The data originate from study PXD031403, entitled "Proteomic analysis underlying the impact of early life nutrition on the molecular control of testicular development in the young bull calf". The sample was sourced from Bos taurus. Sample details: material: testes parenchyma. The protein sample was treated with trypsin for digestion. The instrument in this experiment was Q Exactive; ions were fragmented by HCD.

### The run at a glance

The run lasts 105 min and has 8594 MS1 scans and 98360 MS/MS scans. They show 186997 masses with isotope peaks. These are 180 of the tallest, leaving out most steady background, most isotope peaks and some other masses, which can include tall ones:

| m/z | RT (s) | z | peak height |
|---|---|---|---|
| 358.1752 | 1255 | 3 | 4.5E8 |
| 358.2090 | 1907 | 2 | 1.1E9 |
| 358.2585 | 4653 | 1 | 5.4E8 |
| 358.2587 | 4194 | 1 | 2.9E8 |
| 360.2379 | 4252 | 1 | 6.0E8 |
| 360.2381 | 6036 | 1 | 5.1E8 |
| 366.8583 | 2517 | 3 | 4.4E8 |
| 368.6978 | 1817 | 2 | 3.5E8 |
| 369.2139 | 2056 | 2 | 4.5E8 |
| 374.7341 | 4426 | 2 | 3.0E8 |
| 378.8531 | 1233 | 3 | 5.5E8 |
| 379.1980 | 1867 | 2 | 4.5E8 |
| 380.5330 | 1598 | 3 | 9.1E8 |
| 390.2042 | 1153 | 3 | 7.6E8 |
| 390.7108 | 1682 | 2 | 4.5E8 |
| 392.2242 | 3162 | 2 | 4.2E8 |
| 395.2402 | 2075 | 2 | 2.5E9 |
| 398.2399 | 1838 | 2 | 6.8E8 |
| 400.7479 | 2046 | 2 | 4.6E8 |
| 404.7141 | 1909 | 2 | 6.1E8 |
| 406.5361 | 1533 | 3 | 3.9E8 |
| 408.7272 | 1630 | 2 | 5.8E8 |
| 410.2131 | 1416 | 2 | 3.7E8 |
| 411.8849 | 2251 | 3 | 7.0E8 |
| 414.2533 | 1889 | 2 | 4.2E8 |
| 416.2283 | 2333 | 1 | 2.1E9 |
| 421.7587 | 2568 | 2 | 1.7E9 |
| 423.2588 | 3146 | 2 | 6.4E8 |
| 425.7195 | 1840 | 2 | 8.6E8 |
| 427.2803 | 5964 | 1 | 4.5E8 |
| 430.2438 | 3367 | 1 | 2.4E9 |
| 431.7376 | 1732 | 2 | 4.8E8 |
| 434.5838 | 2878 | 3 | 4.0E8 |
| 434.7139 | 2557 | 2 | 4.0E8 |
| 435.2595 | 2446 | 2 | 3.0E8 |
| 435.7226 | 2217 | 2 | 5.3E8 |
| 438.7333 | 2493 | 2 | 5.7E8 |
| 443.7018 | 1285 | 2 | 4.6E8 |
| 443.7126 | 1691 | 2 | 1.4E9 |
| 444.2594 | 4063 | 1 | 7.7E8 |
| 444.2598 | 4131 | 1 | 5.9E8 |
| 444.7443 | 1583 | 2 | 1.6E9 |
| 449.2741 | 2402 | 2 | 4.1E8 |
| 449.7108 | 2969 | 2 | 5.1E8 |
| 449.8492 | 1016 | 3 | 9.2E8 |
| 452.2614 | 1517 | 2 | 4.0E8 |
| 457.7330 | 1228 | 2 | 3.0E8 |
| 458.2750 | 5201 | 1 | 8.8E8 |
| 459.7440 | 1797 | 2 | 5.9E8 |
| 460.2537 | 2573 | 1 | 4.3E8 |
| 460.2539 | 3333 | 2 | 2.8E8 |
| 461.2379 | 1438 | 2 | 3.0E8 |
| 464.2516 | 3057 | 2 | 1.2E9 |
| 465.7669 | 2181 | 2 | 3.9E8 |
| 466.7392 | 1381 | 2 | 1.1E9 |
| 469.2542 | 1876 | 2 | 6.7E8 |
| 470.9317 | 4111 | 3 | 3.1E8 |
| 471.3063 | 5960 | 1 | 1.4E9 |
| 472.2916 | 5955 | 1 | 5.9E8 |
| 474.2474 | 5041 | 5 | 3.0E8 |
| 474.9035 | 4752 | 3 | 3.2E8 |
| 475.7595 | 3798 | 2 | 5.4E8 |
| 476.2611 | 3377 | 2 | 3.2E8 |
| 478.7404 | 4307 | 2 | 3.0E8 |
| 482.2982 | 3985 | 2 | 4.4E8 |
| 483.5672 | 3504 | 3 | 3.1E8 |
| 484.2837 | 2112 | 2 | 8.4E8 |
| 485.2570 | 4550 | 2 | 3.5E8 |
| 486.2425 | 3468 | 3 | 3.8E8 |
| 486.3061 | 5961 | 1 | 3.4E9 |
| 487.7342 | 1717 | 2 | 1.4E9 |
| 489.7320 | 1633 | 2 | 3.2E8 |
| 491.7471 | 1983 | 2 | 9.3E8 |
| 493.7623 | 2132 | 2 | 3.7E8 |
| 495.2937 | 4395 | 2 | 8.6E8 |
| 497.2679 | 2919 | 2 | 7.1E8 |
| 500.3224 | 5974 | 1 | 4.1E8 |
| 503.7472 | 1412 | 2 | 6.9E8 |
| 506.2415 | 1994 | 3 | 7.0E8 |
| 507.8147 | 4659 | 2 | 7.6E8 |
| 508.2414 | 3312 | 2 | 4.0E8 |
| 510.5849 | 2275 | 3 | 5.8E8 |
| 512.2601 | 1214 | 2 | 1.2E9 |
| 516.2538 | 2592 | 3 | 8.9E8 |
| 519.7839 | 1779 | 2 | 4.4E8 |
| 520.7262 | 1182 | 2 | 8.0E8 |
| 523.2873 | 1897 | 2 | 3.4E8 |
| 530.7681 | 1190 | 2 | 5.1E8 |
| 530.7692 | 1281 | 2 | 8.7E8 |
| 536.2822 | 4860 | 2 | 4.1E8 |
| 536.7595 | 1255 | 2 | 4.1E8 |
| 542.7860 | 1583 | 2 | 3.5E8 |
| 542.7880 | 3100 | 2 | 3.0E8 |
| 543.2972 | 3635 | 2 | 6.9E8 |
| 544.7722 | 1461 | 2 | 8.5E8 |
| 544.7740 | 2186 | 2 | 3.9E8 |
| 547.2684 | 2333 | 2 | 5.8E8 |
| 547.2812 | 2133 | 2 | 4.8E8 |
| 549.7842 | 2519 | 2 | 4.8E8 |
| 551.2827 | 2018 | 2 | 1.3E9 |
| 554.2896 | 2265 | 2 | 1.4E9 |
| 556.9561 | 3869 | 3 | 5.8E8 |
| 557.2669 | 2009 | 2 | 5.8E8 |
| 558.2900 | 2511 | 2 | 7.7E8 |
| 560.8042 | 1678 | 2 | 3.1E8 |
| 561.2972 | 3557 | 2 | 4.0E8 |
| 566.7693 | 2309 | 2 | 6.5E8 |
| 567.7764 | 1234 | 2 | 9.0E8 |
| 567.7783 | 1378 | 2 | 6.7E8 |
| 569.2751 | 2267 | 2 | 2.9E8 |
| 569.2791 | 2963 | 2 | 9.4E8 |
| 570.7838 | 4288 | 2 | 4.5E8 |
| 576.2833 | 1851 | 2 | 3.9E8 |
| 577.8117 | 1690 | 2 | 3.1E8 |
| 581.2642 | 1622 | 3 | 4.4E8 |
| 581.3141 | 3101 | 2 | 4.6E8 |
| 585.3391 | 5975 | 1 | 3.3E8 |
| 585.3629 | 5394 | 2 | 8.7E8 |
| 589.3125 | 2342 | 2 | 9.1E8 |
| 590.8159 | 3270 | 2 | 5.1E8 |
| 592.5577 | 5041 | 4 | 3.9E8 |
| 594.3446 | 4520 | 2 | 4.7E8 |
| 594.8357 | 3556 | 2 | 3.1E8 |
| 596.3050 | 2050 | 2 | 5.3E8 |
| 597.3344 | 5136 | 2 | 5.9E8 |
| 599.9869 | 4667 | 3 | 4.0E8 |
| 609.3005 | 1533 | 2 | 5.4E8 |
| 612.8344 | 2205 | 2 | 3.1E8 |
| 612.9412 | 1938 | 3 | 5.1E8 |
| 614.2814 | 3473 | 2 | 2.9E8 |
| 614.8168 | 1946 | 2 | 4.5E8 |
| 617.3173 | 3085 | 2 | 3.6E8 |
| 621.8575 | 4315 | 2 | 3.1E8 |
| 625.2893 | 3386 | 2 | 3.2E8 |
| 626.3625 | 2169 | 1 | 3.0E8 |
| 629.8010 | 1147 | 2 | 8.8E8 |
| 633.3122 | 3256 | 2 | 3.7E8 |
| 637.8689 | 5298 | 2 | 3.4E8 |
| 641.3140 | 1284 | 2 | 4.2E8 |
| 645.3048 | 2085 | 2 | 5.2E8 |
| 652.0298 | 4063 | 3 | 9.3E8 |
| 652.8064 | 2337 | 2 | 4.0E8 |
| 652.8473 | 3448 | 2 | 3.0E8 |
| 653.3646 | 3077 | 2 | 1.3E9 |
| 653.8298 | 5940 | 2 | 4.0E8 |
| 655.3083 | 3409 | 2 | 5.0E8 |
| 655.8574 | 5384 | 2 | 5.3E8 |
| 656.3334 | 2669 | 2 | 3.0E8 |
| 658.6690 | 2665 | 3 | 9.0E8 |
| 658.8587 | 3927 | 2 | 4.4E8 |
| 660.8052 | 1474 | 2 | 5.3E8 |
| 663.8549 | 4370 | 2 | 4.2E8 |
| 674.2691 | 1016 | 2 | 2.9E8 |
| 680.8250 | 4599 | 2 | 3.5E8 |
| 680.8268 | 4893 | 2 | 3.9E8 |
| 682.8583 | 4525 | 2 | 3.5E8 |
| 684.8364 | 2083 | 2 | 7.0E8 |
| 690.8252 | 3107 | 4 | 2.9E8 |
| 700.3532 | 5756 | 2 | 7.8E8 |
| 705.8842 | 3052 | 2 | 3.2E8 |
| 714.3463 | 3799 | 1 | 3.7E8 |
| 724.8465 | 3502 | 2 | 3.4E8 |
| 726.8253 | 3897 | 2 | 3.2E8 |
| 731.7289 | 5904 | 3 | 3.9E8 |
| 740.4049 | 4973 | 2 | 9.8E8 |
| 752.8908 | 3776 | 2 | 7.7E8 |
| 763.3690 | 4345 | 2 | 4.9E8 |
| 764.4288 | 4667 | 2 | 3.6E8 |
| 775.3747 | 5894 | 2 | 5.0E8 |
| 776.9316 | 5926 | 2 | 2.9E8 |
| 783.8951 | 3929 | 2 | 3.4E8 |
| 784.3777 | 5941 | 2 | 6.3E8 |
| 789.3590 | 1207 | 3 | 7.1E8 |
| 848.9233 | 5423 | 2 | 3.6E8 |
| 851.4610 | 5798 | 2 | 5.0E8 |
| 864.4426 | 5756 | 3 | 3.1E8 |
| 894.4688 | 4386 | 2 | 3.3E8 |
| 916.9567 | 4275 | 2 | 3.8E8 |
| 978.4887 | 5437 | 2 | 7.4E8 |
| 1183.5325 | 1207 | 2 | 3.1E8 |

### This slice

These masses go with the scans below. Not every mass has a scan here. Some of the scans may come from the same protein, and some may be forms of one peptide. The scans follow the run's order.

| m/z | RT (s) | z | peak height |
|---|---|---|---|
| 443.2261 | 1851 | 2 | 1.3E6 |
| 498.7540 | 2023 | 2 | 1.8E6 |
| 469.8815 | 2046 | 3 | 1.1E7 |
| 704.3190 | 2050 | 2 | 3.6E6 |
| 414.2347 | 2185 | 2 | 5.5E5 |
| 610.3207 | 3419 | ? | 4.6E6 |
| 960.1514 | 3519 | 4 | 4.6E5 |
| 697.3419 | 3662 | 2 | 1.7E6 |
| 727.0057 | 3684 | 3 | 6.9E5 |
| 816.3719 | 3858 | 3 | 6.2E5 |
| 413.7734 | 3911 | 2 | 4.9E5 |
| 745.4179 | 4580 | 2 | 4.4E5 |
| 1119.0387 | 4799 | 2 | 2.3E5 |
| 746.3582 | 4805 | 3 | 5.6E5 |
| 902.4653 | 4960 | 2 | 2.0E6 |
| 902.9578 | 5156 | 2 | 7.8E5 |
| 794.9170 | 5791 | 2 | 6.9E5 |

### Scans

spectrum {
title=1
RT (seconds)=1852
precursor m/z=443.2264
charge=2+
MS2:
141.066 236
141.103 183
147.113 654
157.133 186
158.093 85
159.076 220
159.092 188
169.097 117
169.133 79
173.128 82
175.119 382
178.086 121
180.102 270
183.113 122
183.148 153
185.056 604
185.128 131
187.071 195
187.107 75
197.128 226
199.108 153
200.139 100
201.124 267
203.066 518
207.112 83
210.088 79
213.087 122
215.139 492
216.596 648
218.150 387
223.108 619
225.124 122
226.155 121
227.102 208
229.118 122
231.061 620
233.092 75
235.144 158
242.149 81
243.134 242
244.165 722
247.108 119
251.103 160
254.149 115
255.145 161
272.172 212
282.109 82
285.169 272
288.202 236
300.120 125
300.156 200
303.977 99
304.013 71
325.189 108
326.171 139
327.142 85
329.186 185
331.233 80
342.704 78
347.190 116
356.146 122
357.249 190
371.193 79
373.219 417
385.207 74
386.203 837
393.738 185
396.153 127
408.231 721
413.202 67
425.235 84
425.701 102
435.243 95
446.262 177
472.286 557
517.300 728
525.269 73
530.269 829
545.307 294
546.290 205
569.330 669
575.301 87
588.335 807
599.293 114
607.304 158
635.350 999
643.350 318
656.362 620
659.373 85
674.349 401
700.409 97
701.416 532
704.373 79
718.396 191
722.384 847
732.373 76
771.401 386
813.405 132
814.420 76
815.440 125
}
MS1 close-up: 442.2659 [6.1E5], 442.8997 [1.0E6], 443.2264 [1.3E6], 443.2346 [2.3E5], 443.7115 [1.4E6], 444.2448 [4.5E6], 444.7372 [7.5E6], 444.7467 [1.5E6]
Possible peptides:
1. YSYVTPR: firm, 99%
Identified fragments:
* 158.093 = y1-17
* 175.119 = y1
* 223.108 = a2
* 233.092 = b2-18
* 251.103 = b2
* 255.145 = y2-17
* 272.172 = y2
* 373.219 = y3
* 396.153 = b3-18
* 472.286 = y4
* 635.350 = y5
* 704.373 = y6-18
* 722.384 = y6

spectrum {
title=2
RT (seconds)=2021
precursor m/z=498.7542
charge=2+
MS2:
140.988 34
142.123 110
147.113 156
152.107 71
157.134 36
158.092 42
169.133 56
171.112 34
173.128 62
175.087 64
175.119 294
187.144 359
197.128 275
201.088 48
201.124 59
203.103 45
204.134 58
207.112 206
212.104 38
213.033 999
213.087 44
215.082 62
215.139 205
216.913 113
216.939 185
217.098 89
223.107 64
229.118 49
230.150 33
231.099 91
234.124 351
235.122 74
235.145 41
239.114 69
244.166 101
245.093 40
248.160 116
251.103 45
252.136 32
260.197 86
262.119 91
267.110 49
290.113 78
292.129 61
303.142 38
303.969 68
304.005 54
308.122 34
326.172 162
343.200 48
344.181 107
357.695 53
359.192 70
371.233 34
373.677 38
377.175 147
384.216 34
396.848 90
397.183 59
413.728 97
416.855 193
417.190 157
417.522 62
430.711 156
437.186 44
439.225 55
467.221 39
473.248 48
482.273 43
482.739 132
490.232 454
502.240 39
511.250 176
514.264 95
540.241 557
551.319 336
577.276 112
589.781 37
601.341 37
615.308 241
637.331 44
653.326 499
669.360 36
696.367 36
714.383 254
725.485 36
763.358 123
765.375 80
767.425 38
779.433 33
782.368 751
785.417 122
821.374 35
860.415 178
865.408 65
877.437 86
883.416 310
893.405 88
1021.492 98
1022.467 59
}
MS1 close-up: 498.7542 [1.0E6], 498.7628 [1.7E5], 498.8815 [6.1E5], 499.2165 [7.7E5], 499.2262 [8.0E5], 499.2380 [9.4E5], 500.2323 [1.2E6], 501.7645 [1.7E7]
Possible peptides:
1. LTEIYSDR: firm, 99%
Identified fragments:
* 158.092 = y1-17
* 175.119 = y1
* 187.144 = a2
* 197.128 = b2-18
* 215.139 = b2
* 326.172 = b3-18
* 344.181 = b3
* 377.175 = y3
* 540.241 = y4
* 653.326 = y5
* 782.368 = y6
* 865.408 = y7-18
* 883.416 = y7

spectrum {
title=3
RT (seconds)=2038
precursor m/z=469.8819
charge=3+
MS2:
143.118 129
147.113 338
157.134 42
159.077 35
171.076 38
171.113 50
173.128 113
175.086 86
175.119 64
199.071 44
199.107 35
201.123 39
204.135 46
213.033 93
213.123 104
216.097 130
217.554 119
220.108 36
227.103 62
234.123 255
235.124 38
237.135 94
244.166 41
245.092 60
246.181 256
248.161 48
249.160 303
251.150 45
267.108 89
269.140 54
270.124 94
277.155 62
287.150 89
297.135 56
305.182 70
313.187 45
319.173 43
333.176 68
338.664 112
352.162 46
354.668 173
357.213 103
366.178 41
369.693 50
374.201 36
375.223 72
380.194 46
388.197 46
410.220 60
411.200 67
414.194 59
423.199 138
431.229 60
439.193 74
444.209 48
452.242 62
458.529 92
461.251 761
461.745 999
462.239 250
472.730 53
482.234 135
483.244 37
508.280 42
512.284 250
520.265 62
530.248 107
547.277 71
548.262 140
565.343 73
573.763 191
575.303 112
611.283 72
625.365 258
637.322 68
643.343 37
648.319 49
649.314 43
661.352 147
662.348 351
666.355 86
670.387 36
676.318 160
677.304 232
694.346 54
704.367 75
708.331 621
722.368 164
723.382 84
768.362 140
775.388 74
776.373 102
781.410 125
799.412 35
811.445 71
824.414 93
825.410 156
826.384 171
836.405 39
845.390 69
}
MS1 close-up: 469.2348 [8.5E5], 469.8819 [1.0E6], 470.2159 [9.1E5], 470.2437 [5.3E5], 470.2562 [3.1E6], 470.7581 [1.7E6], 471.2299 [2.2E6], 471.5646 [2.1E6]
Possible peptides:
1. NFSDVHPEYGSR: firm, 99%
Identified fragments:
* 175.119 = y1
* 234.123 = a2
* 245.092 = b2-17
* 297.135 = y5-18(2+)
* 319.173 = y3
* 354.668 = y6(2+)
* 414.194 = y7-18(2+)
* 423.199 = y7(2+)
* 472.730 = y8(2+)
* 482.234 = y4
* 530.248 = y9(2+)
* 573.763 = y10(2+)
* 611.283 = y5
* 708.331 = y6
* 845.390 = y7

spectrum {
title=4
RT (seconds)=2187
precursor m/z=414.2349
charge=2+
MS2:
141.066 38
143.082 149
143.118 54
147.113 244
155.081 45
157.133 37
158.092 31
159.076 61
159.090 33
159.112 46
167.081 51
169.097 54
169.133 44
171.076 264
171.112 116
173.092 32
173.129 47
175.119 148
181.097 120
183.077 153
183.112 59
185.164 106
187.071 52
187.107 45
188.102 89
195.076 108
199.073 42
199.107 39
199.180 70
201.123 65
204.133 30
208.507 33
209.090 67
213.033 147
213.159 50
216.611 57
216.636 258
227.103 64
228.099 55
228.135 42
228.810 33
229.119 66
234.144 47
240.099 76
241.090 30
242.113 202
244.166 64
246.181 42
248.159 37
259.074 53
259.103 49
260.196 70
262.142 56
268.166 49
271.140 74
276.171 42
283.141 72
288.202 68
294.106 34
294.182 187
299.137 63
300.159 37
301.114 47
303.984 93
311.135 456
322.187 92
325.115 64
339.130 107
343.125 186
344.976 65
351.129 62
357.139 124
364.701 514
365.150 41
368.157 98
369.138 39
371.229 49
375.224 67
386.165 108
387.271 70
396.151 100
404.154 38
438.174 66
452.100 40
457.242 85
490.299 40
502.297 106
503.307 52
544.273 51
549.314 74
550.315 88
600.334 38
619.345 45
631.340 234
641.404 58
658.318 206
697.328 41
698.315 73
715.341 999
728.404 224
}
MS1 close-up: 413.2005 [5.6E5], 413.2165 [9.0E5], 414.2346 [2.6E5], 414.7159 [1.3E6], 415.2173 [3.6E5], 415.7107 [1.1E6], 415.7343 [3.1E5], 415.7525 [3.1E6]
Possible peptides:
1. VPEDVLR: good, 90%
Identified fragments:
* 158.092 = y1-17
* 169.133 = a2
* 175.119 = y1
* 288.202 = y2
* 364.701 = y6(2+)
* 387.271 = y3
* 502.297 = y4
* 631.340 = y5
Probable co-eluting peptide: IGNSYFK [z=2] - y1 147.113, b2 171.112, y2 294.182, y3 457.242, y4 544.273, y5 658.318, y6 715.341

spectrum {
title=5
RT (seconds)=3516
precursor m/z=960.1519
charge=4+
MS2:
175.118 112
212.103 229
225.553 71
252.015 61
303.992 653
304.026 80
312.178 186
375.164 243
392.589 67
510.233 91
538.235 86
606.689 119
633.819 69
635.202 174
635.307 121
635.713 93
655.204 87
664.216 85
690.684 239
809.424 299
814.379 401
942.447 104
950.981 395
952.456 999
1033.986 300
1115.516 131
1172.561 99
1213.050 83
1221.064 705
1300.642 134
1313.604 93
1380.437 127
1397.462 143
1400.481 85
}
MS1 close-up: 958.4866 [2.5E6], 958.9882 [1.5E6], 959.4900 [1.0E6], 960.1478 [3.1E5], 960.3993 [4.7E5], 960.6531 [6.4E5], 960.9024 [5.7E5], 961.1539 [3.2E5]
Possible peptides:
1. DGPM[+15.9949]C[+57.0215]M[+15.9949]MDNQGGAPNYYPNSFSAPEHQPSALEHR: speculative, 30%
2. DGPM[+15.9949]C[+57.0215]MM[+15.9949]DNQGGAPNYYPNSFSAPEHQPSALEHR: speculative, 30%
3. DGPMC[+57.0215]M[+15.9949]M[+15.9949]DNQGGAPNYYPNSFSAPEHQPSALEHR: speculative, 30%
Identified fragments (top candidate):
* 175.118 = y1
* 212.103 = internal PN
* 312.178 = y2
* 375.164 = internal PNY
* 635.307 = y17(3+)
* 809.424 = y7
* 814.379 = y21(3+)
* 952.456 = y17(2+)
* 1033.986 = y18(2+)
* 1115.516 = y19(2+)
* 1221.064 = y21(2+)
* 1300.642 = y11
* 1313.604 = y24(2+)
* 1380.437 = b13-17
* 1397.462 = b13

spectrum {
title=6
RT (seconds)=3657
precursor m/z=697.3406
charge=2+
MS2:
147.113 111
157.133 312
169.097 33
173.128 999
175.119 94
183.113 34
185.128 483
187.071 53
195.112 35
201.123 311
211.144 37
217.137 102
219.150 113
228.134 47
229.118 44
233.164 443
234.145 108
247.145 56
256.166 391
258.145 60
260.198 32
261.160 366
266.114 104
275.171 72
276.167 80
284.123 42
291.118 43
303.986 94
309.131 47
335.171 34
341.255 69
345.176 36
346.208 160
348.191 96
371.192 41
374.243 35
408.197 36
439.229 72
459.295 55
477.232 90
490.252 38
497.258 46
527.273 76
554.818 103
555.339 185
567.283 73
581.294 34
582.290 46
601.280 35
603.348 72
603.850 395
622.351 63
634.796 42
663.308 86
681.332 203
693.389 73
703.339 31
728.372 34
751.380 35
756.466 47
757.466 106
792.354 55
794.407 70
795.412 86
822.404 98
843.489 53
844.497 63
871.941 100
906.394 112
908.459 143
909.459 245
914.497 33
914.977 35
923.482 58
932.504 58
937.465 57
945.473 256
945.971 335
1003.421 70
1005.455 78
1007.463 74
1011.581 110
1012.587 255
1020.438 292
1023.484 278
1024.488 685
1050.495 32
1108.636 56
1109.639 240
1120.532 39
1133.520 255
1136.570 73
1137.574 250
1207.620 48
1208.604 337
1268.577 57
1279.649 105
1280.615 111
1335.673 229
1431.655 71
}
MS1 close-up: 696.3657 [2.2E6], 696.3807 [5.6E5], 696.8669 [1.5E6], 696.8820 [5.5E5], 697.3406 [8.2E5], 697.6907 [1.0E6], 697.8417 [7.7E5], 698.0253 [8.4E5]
Possible peptides:
1. IFINNEWNESK: firm, 99%
Identified fragments:
* 147.113 = y1
* 233.164 = a2
* 234.145 = y2
* 261.160 = b2
* 345.176 = y3-18
* 374.243 = b3
* 477.232 = y4
* 663.308 = y5
* 792.354 = y6
* 906.394 = y7
* 1003.421 = y8-17
* 1020.438 = y8
* 1133.520 = y9
Probable co-eluting peptide: IAAIDNLNQYTR [z=2] - y1 175.119, b2 185.128, b3 256.166, y2 276.167, y3 439.229, y5 681.332, y7 908.459, y8 1023.484, y9 1136.570

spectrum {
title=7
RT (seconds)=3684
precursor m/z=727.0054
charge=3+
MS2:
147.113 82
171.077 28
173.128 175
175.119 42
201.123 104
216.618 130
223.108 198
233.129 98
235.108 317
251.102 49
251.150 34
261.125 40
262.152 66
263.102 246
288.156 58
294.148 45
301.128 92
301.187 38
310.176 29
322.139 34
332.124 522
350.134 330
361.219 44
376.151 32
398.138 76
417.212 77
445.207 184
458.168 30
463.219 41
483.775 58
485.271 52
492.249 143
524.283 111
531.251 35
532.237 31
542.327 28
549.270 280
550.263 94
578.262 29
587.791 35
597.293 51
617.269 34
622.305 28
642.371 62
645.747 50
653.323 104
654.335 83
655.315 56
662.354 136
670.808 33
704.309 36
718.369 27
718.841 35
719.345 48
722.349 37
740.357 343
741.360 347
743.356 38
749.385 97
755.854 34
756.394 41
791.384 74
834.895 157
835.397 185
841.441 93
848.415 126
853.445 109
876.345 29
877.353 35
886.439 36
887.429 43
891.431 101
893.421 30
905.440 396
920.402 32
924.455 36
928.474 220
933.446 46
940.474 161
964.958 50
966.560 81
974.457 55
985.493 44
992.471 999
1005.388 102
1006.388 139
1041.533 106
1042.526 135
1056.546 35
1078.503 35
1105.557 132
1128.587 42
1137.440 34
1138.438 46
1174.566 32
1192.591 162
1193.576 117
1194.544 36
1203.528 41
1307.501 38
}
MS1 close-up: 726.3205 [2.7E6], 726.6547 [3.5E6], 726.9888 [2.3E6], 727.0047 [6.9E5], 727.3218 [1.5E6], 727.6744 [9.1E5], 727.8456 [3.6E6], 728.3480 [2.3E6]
Possible peptides:
1. SYM[+15.9949]ISADMAHAVHPNYLDK: good, 90%
Identified fragments:
* 147.113 = y1
* 223.108 = a2
* 251.102 = b2
* 398.138 = b3
* 749.385 = y6
* 755.854 = y13(2+)
* 791.384 = y14(2+)
* 834.895 = y15(2+)
* 835.397 = y15(2+) M+1
* 886.439 = y7
* 891.431 = y16(2+)
* 964.958 = y17(2+)
* 985.493 = y8
* 1056.546 = y9
Probable co-eluting peptide: DFSISGGELGPTM[+15.9949]K [z=2] - b2 263.102, y2 294.148, b3 350.134, b4 463.219, y4 492.249, y5 549.270, y6 662.354, y8 848.415, y9 905.440, y10 992.471, y11 1105.557, y12 1192.591

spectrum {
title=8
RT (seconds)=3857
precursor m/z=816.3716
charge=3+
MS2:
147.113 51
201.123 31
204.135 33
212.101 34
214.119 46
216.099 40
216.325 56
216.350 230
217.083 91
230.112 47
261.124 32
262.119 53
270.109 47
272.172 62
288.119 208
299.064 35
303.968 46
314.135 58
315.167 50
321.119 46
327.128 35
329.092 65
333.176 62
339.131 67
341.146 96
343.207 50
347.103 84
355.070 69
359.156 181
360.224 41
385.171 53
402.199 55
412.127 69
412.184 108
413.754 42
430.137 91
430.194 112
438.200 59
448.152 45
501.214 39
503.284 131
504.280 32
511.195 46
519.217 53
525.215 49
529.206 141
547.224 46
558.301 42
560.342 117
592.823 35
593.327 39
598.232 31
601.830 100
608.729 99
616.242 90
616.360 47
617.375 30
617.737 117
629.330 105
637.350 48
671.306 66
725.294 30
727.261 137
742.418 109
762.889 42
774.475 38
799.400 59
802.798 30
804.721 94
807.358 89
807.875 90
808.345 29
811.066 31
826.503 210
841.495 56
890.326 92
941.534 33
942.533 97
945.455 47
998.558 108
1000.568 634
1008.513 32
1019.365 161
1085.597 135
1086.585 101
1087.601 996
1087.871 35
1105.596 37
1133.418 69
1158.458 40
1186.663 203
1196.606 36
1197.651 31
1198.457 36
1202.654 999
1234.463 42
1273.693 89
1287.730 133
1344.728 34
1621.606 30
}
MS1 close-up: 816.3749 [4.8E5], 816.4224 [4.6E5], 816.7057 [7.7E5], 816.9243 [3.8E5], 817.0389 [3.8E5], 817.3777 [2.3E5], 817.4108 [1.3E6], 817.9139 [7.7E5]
Possible peptides:
1. HGSGADSDYENTQSGDPLLGLEGK: firm, 99%
Identified fragments:
* 147.113 = y1
* 204.135 = y2
* 315.167 = y3-18
* 333.176 = y3
* 413.754 = y8(2+)
* 503.284 = y5
* 525.215 = b6
* 608.729 = b12-18(2+)
* 616.360 = y6
* 617.737 = b12(2+)
* 725.294 = b14(2+)
* 727.261 = b8
* 802.798 = b16-17(2+)
* 826.503 = y8
* 890.326 = b9
* 941.534 = y9
* 998.558 = y10
* 1019.365 = b10
* 1085.597 = y11
* 1133.418 = b11
* 1196.606 = y12-17
* 1234.463 = b12
* 1621.606 = b16

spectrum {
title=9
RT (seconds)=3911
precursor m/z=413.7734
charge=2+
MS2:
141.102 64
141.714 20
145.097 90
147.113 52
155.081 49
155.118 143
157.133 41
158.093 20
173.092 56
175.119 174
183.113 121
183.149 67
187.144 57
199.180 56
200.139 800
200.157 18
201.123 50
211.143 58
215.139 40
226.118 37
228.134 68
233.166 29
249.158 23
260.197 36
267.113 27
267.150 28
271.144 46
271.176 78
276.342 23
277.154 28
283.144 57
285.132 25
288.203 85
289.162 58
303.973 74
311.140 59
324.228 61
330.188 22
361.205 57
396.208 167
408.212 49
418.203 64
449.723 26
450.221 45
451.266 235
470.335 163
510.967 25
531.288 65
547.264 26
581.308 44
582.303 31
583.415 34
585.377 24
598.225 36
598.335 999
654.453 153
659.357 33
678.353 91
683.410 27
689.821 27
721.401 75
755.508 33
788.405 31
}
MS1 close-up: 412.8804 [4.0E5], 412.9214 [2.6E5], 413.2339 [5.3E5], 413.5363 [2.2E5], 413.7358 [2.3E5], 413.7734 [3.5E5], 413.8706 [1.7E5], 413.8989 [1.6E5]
Possible peptides:
1. ATALPLLK: good, 90%
Identified fragments:
* 145.097 = a2
* 147.113 = y1
* 155.081 = b2-18
* 173.092 = b2
* 226.118 = b3-18
* 260.197 = y2
* 470.335 = y4
* 583.415 = y5
* 654.453 = y6
* 755.508 = y7

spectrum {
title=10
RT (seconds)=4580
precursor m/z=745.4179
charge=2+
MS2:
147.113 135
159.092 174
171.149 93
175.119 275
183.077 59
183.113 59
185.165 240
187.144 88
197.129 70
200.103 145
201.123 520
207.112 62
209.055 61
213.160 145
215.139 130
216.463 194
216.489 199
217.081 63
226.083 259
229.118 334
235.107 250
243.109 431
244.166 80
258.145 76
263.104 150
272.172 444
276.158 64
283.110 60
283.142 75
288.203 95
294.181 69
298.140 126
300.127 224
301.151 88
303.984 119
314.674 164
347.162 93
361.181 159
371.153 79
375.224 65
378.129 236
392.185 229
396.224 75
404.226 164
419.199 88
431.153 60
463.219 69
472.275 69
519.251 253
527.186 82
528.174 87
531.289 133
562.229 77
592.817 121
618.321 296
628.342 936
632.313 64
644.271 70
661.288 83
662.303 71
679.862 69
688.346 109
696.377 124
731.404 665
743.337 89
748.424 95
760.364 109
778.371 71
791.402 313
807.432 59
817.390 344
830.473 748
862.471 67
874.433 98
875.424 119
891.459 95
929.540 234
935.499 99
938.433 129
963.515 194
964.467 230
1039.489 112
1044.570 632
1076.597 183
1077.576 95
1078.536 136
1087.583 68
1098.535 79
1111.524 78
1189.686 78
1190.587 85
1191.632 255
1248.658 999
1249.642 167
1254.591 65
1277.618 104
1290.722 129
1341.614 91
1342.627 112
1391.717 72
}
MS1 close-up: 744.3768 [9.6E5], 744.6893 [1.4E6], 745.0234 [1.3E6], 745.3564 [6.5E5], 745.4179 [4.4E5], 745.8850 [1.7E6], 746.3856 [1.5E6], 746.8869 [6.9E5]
Possible peptides:
1. AQTLLTNPLYVEK: good, 90%
Identified fragments:
* 147.113 = y1
* 183.077 = b2-17
* 200.103 = b2
* 258.145 = y2-18
* 276.158 = y2
* 283.142 = b3-18
* 301.151 = b3
* 375.224 = y3
* 396.224 = b4-18
* 731.404 = y6-17
* 748.424 = y6
* 862.471 = y7
* 963.515 = y8
* 1076.597 = y9
* 1189.686 = y10
* 1290.722 = y11

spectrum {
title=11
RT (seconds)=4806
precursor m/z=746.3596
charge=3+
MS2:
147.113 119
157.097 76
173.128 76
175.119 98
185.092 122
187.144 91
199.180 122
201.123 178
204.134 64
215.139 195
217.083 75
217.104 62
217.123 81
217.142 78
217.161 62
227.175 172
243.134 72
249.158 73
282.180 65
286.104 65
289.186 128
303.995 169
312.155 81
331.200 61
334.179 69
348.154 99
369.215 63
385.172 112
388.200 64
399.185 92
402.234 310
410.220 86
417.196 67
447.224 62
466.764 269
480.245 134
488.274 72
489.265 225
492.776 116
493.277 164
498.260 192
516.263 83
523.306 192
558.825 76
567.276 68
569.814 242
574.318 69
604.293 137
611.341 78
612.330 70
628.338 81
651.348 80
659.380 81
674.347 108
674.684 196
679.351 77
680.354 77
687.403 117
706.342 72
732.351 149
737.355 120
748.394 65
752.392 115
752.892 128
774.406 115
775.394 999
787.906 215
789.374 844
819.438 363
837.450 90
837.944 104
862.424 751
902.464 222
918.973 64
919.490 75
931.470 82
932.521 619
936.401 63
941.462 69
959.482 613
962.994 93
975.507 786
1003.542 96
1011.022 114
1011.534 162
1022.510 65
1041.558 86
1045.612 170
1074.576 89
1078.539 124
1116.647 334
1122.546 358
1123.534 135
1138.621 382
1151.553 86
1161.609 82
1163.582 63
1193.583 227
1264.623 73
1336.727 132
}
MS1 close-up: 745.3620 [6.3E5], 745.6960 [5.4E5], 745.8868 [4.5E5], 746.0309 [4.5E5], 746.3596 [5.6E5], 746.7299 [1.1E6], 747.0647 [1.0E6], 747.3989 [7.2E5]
Possible peptides:
1. YQMGDQNVYPGPIDNSGLLR: good, 90%
Identified fragments:
* 175.119 = y1
* 492.776 = y9(2+)
* 569.814 = y11(2+)
* 651.348 = y12(2+)
* 659.380 = y6
* 774.406 = y7
* 936.401 = b8
* 1041.558 = y10
* 1138.621 = y11
Probable co-eluting peptide: LIHEPSAALLAYGIGQDSPTGK [z=3] - y1 147.113, y2 204.134, b2 227.175, y4 402.234, y5 489.265, b4 493.277, y6 604.293, y7 732.351, b7 748.394, y8 789.374, b8 819.438, b9 932.521, y10 959.482, b11 1116.647, y11 1122.546, y12 1193.583, b13 1336.727

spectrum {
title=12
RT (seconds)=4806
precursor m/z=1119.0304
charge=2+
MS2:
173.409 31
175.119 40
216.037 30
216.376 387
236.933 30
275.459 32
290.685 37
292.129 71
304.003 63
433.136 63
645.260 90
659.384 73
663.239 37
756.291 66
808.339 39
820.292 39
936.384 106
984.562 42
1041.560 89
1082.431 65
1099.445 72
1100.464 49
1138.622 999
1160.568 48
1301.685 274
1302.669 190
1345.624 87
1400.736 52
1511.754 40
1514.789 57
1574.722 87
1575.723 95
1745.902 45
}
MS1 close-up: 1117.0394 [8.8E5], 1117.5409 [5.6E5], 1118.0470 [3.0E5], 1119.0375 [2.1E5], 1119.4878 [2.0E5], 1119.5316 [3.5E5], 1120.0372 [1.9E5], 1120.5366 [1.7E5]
Same neutral mass as scan 11, in a different charge state and at about the same time. Recurring here: scan 11's b8, y1, y6, y10 and y11.
Possible peptides:
1. YQMGDQNVYPGPIDNSGLLR: good, 90%
Identified fragments:
* 175.119 = y1
* 292.129 = b2
* 659.384 = y6
* 820.292 = b7-17
* 936.384 = b8
* 984.562 = y9
* 1041.560 = y10
* 1082.431 = b9-17
* 1099.445 = b9
* 1138.622 = y11
* 1301.685 = y12
* 1400.736 = y13
* 1514.789 = y14

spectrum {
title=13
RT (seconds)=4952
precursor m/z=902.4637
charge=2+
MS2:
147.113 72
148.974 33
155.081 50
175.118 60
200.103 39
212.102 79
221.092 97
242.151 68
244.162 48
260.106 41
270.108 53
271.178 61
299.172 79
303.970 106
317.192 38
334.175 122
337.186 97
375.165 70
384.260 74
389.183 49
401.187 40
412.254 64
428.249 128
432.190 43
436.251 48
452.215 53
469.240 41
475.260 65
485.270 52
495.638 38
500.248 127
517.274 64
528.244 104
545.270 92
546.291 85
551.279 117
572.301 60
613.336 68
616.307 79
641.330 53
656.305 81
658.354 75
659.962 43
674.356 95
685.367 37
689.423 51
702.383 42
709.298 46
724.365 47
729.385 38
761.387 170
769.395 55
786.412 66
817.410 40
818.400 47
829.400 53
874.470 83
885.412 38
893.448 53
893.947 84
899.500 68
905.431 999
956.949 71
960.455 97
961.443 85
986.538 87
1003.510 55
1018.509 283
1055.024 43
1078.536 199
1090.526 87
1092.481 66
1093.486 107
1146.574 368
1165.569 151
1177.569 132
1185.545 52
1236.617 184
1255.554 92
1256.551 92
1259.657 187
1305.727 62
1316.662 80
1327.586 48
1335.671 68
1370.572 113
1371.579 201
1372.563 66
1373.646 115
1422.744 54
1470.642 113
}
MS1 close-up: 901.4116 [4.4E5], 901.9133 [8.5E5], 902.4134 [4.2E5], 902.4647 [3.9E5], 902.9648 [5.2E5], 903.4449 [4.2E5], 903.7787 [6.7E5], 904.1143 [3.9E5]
Possible peptides:
1. LGPNYLQIPVNC[+57.0215]PYR: firm, 99%
Identified fragments:
* 175.118 = y1
* 375.165 = internal PNY
* 432.190 = internal GPNY
* 517.274 = a5
* 528.244 = b5-17
* 545.270 = b5
* 616.307 = internal PNYLQ
* 641.330 = b6-17
* 658.354 = b6
* 709.298 = y5
* 769.395 = b7-17
* 786.412 = b7
* 817.410 = y13(2+)
* 893.448 = precursor-18(2+)
* 893.947 = precursor-17(2+)
* 899.500 = b8
* 905.431 = y7
* 1018.509 = y8
* 1146.574 = y9
* 1259.657 = y10

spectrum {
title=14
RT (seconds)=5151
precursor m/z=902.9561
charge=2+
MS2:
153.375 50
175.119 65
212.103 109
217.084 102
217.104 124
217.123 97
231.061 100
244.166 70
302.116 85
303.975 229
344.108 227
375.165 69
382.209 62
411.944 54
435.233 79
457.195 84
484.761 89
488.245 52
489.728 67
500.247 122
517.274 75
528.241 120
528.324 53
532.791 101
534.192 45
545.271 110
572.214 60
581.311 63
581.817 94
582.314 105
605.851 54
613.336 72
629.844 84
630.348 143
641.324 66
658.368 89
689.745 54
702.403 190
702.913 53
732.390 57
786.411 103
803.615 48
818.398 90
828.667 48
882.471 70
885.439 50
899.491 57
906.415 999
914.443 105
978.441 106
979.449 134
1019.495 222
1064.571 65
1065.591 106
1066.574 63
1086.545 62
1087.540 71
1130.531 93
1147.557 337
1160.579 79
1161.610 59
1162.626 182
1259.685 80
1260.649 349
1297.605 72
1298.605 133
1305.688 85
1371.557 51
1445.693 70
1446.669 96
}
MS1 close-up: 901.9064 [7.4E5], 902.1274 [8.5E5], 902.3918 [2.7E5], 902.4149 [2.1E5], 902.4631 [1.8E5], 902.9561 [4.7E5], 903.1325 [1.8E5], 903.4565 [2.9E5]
Compared with scan 13, this peptide measures about 0.98 Da heavier. The peaks in common include that scan's b5, b7, b8 and y1. Moved by the same mass: that scan's y7 to 906.415, y8 to 1019.495, y9 to 1147.557, y10 to 1260.649.
Possible peptides:
1. LGPNYLQIPVN[+0.9840]C[+57.0215]PYR: good, 90%
Identified fragments:
* 175.119 = y1
* 375.165 = internal PNY
* 382.209 = b4
* 435.233 = y3
* 517.274 = a5
* 528.241 = b5-17
* 545.271 = b5
* 641.324 = b6-17
* 786.411 = b7
* 882.471 = b8-17
* 899.491 = b8
* 906.415 = y7
* 1019.495 = y8
* 1130.531 = y9-17
* 1147.557 = y9
* 1260.649 = y10

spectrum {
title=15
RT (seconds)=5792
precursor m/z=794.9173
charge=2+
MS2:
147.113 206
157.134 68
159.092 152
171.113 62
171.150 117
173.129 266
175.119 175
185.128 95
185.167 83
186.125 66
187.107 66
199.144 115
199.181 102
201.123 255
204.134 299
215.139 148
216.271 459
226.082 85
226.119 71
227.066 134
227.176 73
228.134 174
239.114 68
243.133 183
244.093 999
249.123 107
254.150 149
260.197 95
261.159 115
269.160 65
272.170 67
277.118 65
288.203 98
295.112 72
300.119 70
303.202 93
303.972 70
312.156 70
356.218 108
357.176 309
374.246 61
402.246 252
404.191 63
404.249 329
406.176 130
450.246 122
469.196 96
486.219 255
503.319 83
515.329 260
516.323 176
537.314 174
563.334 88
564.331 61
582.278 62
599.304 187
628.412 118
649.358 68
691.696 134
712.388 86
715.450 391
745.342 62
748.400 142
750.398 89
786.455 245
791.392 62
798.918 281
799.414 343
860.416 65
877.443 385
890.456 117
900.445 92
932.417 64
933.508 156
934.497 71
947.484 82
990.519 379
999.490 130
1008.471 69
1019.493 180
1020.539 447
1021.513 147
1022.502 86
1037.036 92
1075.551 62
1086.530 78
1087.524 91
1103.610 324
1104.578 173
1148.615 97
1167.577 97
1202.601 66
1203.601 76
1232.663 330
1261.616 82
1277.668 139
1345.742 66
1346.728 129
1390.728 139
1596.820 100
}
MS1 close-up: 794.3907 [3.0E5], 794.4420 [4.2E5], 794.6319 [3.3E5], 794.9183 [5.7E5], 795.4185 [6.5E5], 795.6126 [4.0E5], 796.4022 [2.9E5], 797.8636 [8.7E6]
Possible peptides:
1. DQIELIENMVTVGK: firm, 99%
Identified fragments:
* 147.113 = y1
* 186.125 = y2-18
* 187.107 = y2-17
* 204.134 = y2
* 226.082 = b2-18
* 227.066 = b2-17
* 244.093 = b2
* 303.202 = y3
* 356.218 = internal IEL
* 357.176 = b3
* 404.249 = y4
* 469.196 = b4-17
* 486.219 = b4
* 503.319 = y5
* 582.278 = b5-17
* 599.304 = b5
* 712.388 = b6
* 748.400 = y7
* 860.416 = y8-17
* 877.443 = y8
* 990.519 = y9
* 1103.610 = y10
* 1167.577 = b10-18
* 1232.663 = y11
* 1345.742 = y12

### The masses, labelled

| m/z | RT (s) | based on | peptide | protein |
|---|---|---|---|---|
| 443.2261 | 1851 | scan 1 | YSYVTPR | USP15 |
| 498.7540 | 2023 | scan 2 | LTEIYSDR | TRIM33 |
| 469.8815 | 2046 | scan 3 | NFSDVHPEYGSR | CAT |
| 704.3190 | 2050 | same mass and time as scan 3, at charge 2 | NFSDVHPEYGSR | CAT |
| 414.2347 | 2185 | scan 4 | VPEDVLR | TBC1D22A |
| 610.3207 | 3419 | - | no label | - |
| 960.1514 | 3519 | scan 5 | DGPM[+15.9949]C[+57.0215]M[+15.9949]MDNQGGAPNYYPNSFSAPEHQPSALEHR (site uncertain) | CAT |
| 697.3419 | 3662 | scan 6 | IFINNEWNESK | ALDH1A3 |
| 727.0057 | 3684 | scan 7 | SYM[+15.9949]ISADMAHAVHPNYLDK | DNPEP |
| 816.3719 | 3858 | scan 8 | HGSGADSDYENTQSGDPLLGLEGK | GIT1 |
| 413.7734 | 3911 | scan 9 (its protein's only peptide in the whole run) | ATALPLLK | RCL1 (rests on one peptide) |
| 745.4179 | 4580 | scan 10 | AQTLLTNPLYVEK | MTMR12 |
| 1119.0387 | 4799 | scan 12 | YQMGDQNVYPGPIDNSGLLR | USP15 |
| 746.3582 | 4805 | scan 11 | YQMGDQNVYPGPIDNSGLLR | USP15 |
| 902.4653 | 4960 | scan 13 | LGPNYLQIPVNC[+57.0215]PYR | CAT |
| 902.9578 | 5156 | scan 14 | LGPNYLQIPVN[+0.9840]C[+57.0215]PYR | CAT |
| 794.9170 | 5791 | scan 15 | DQIELIENMVTVGK | HINT3 |

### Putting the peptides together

- Scans 1, 11 and 12: 2 peptides of Ubiquitin carboxyl-terminal hydrolase 15 (USP15, Q2HJE4). These scans cover residues 53-72 and 325-331 of its 952 residues.
- Scans 3, 5, 13 and 14: 3 peptides of Catalase (CAT, P00432). These scans cover residues 366-380, 389-422 and 481-492 of its 527 residues.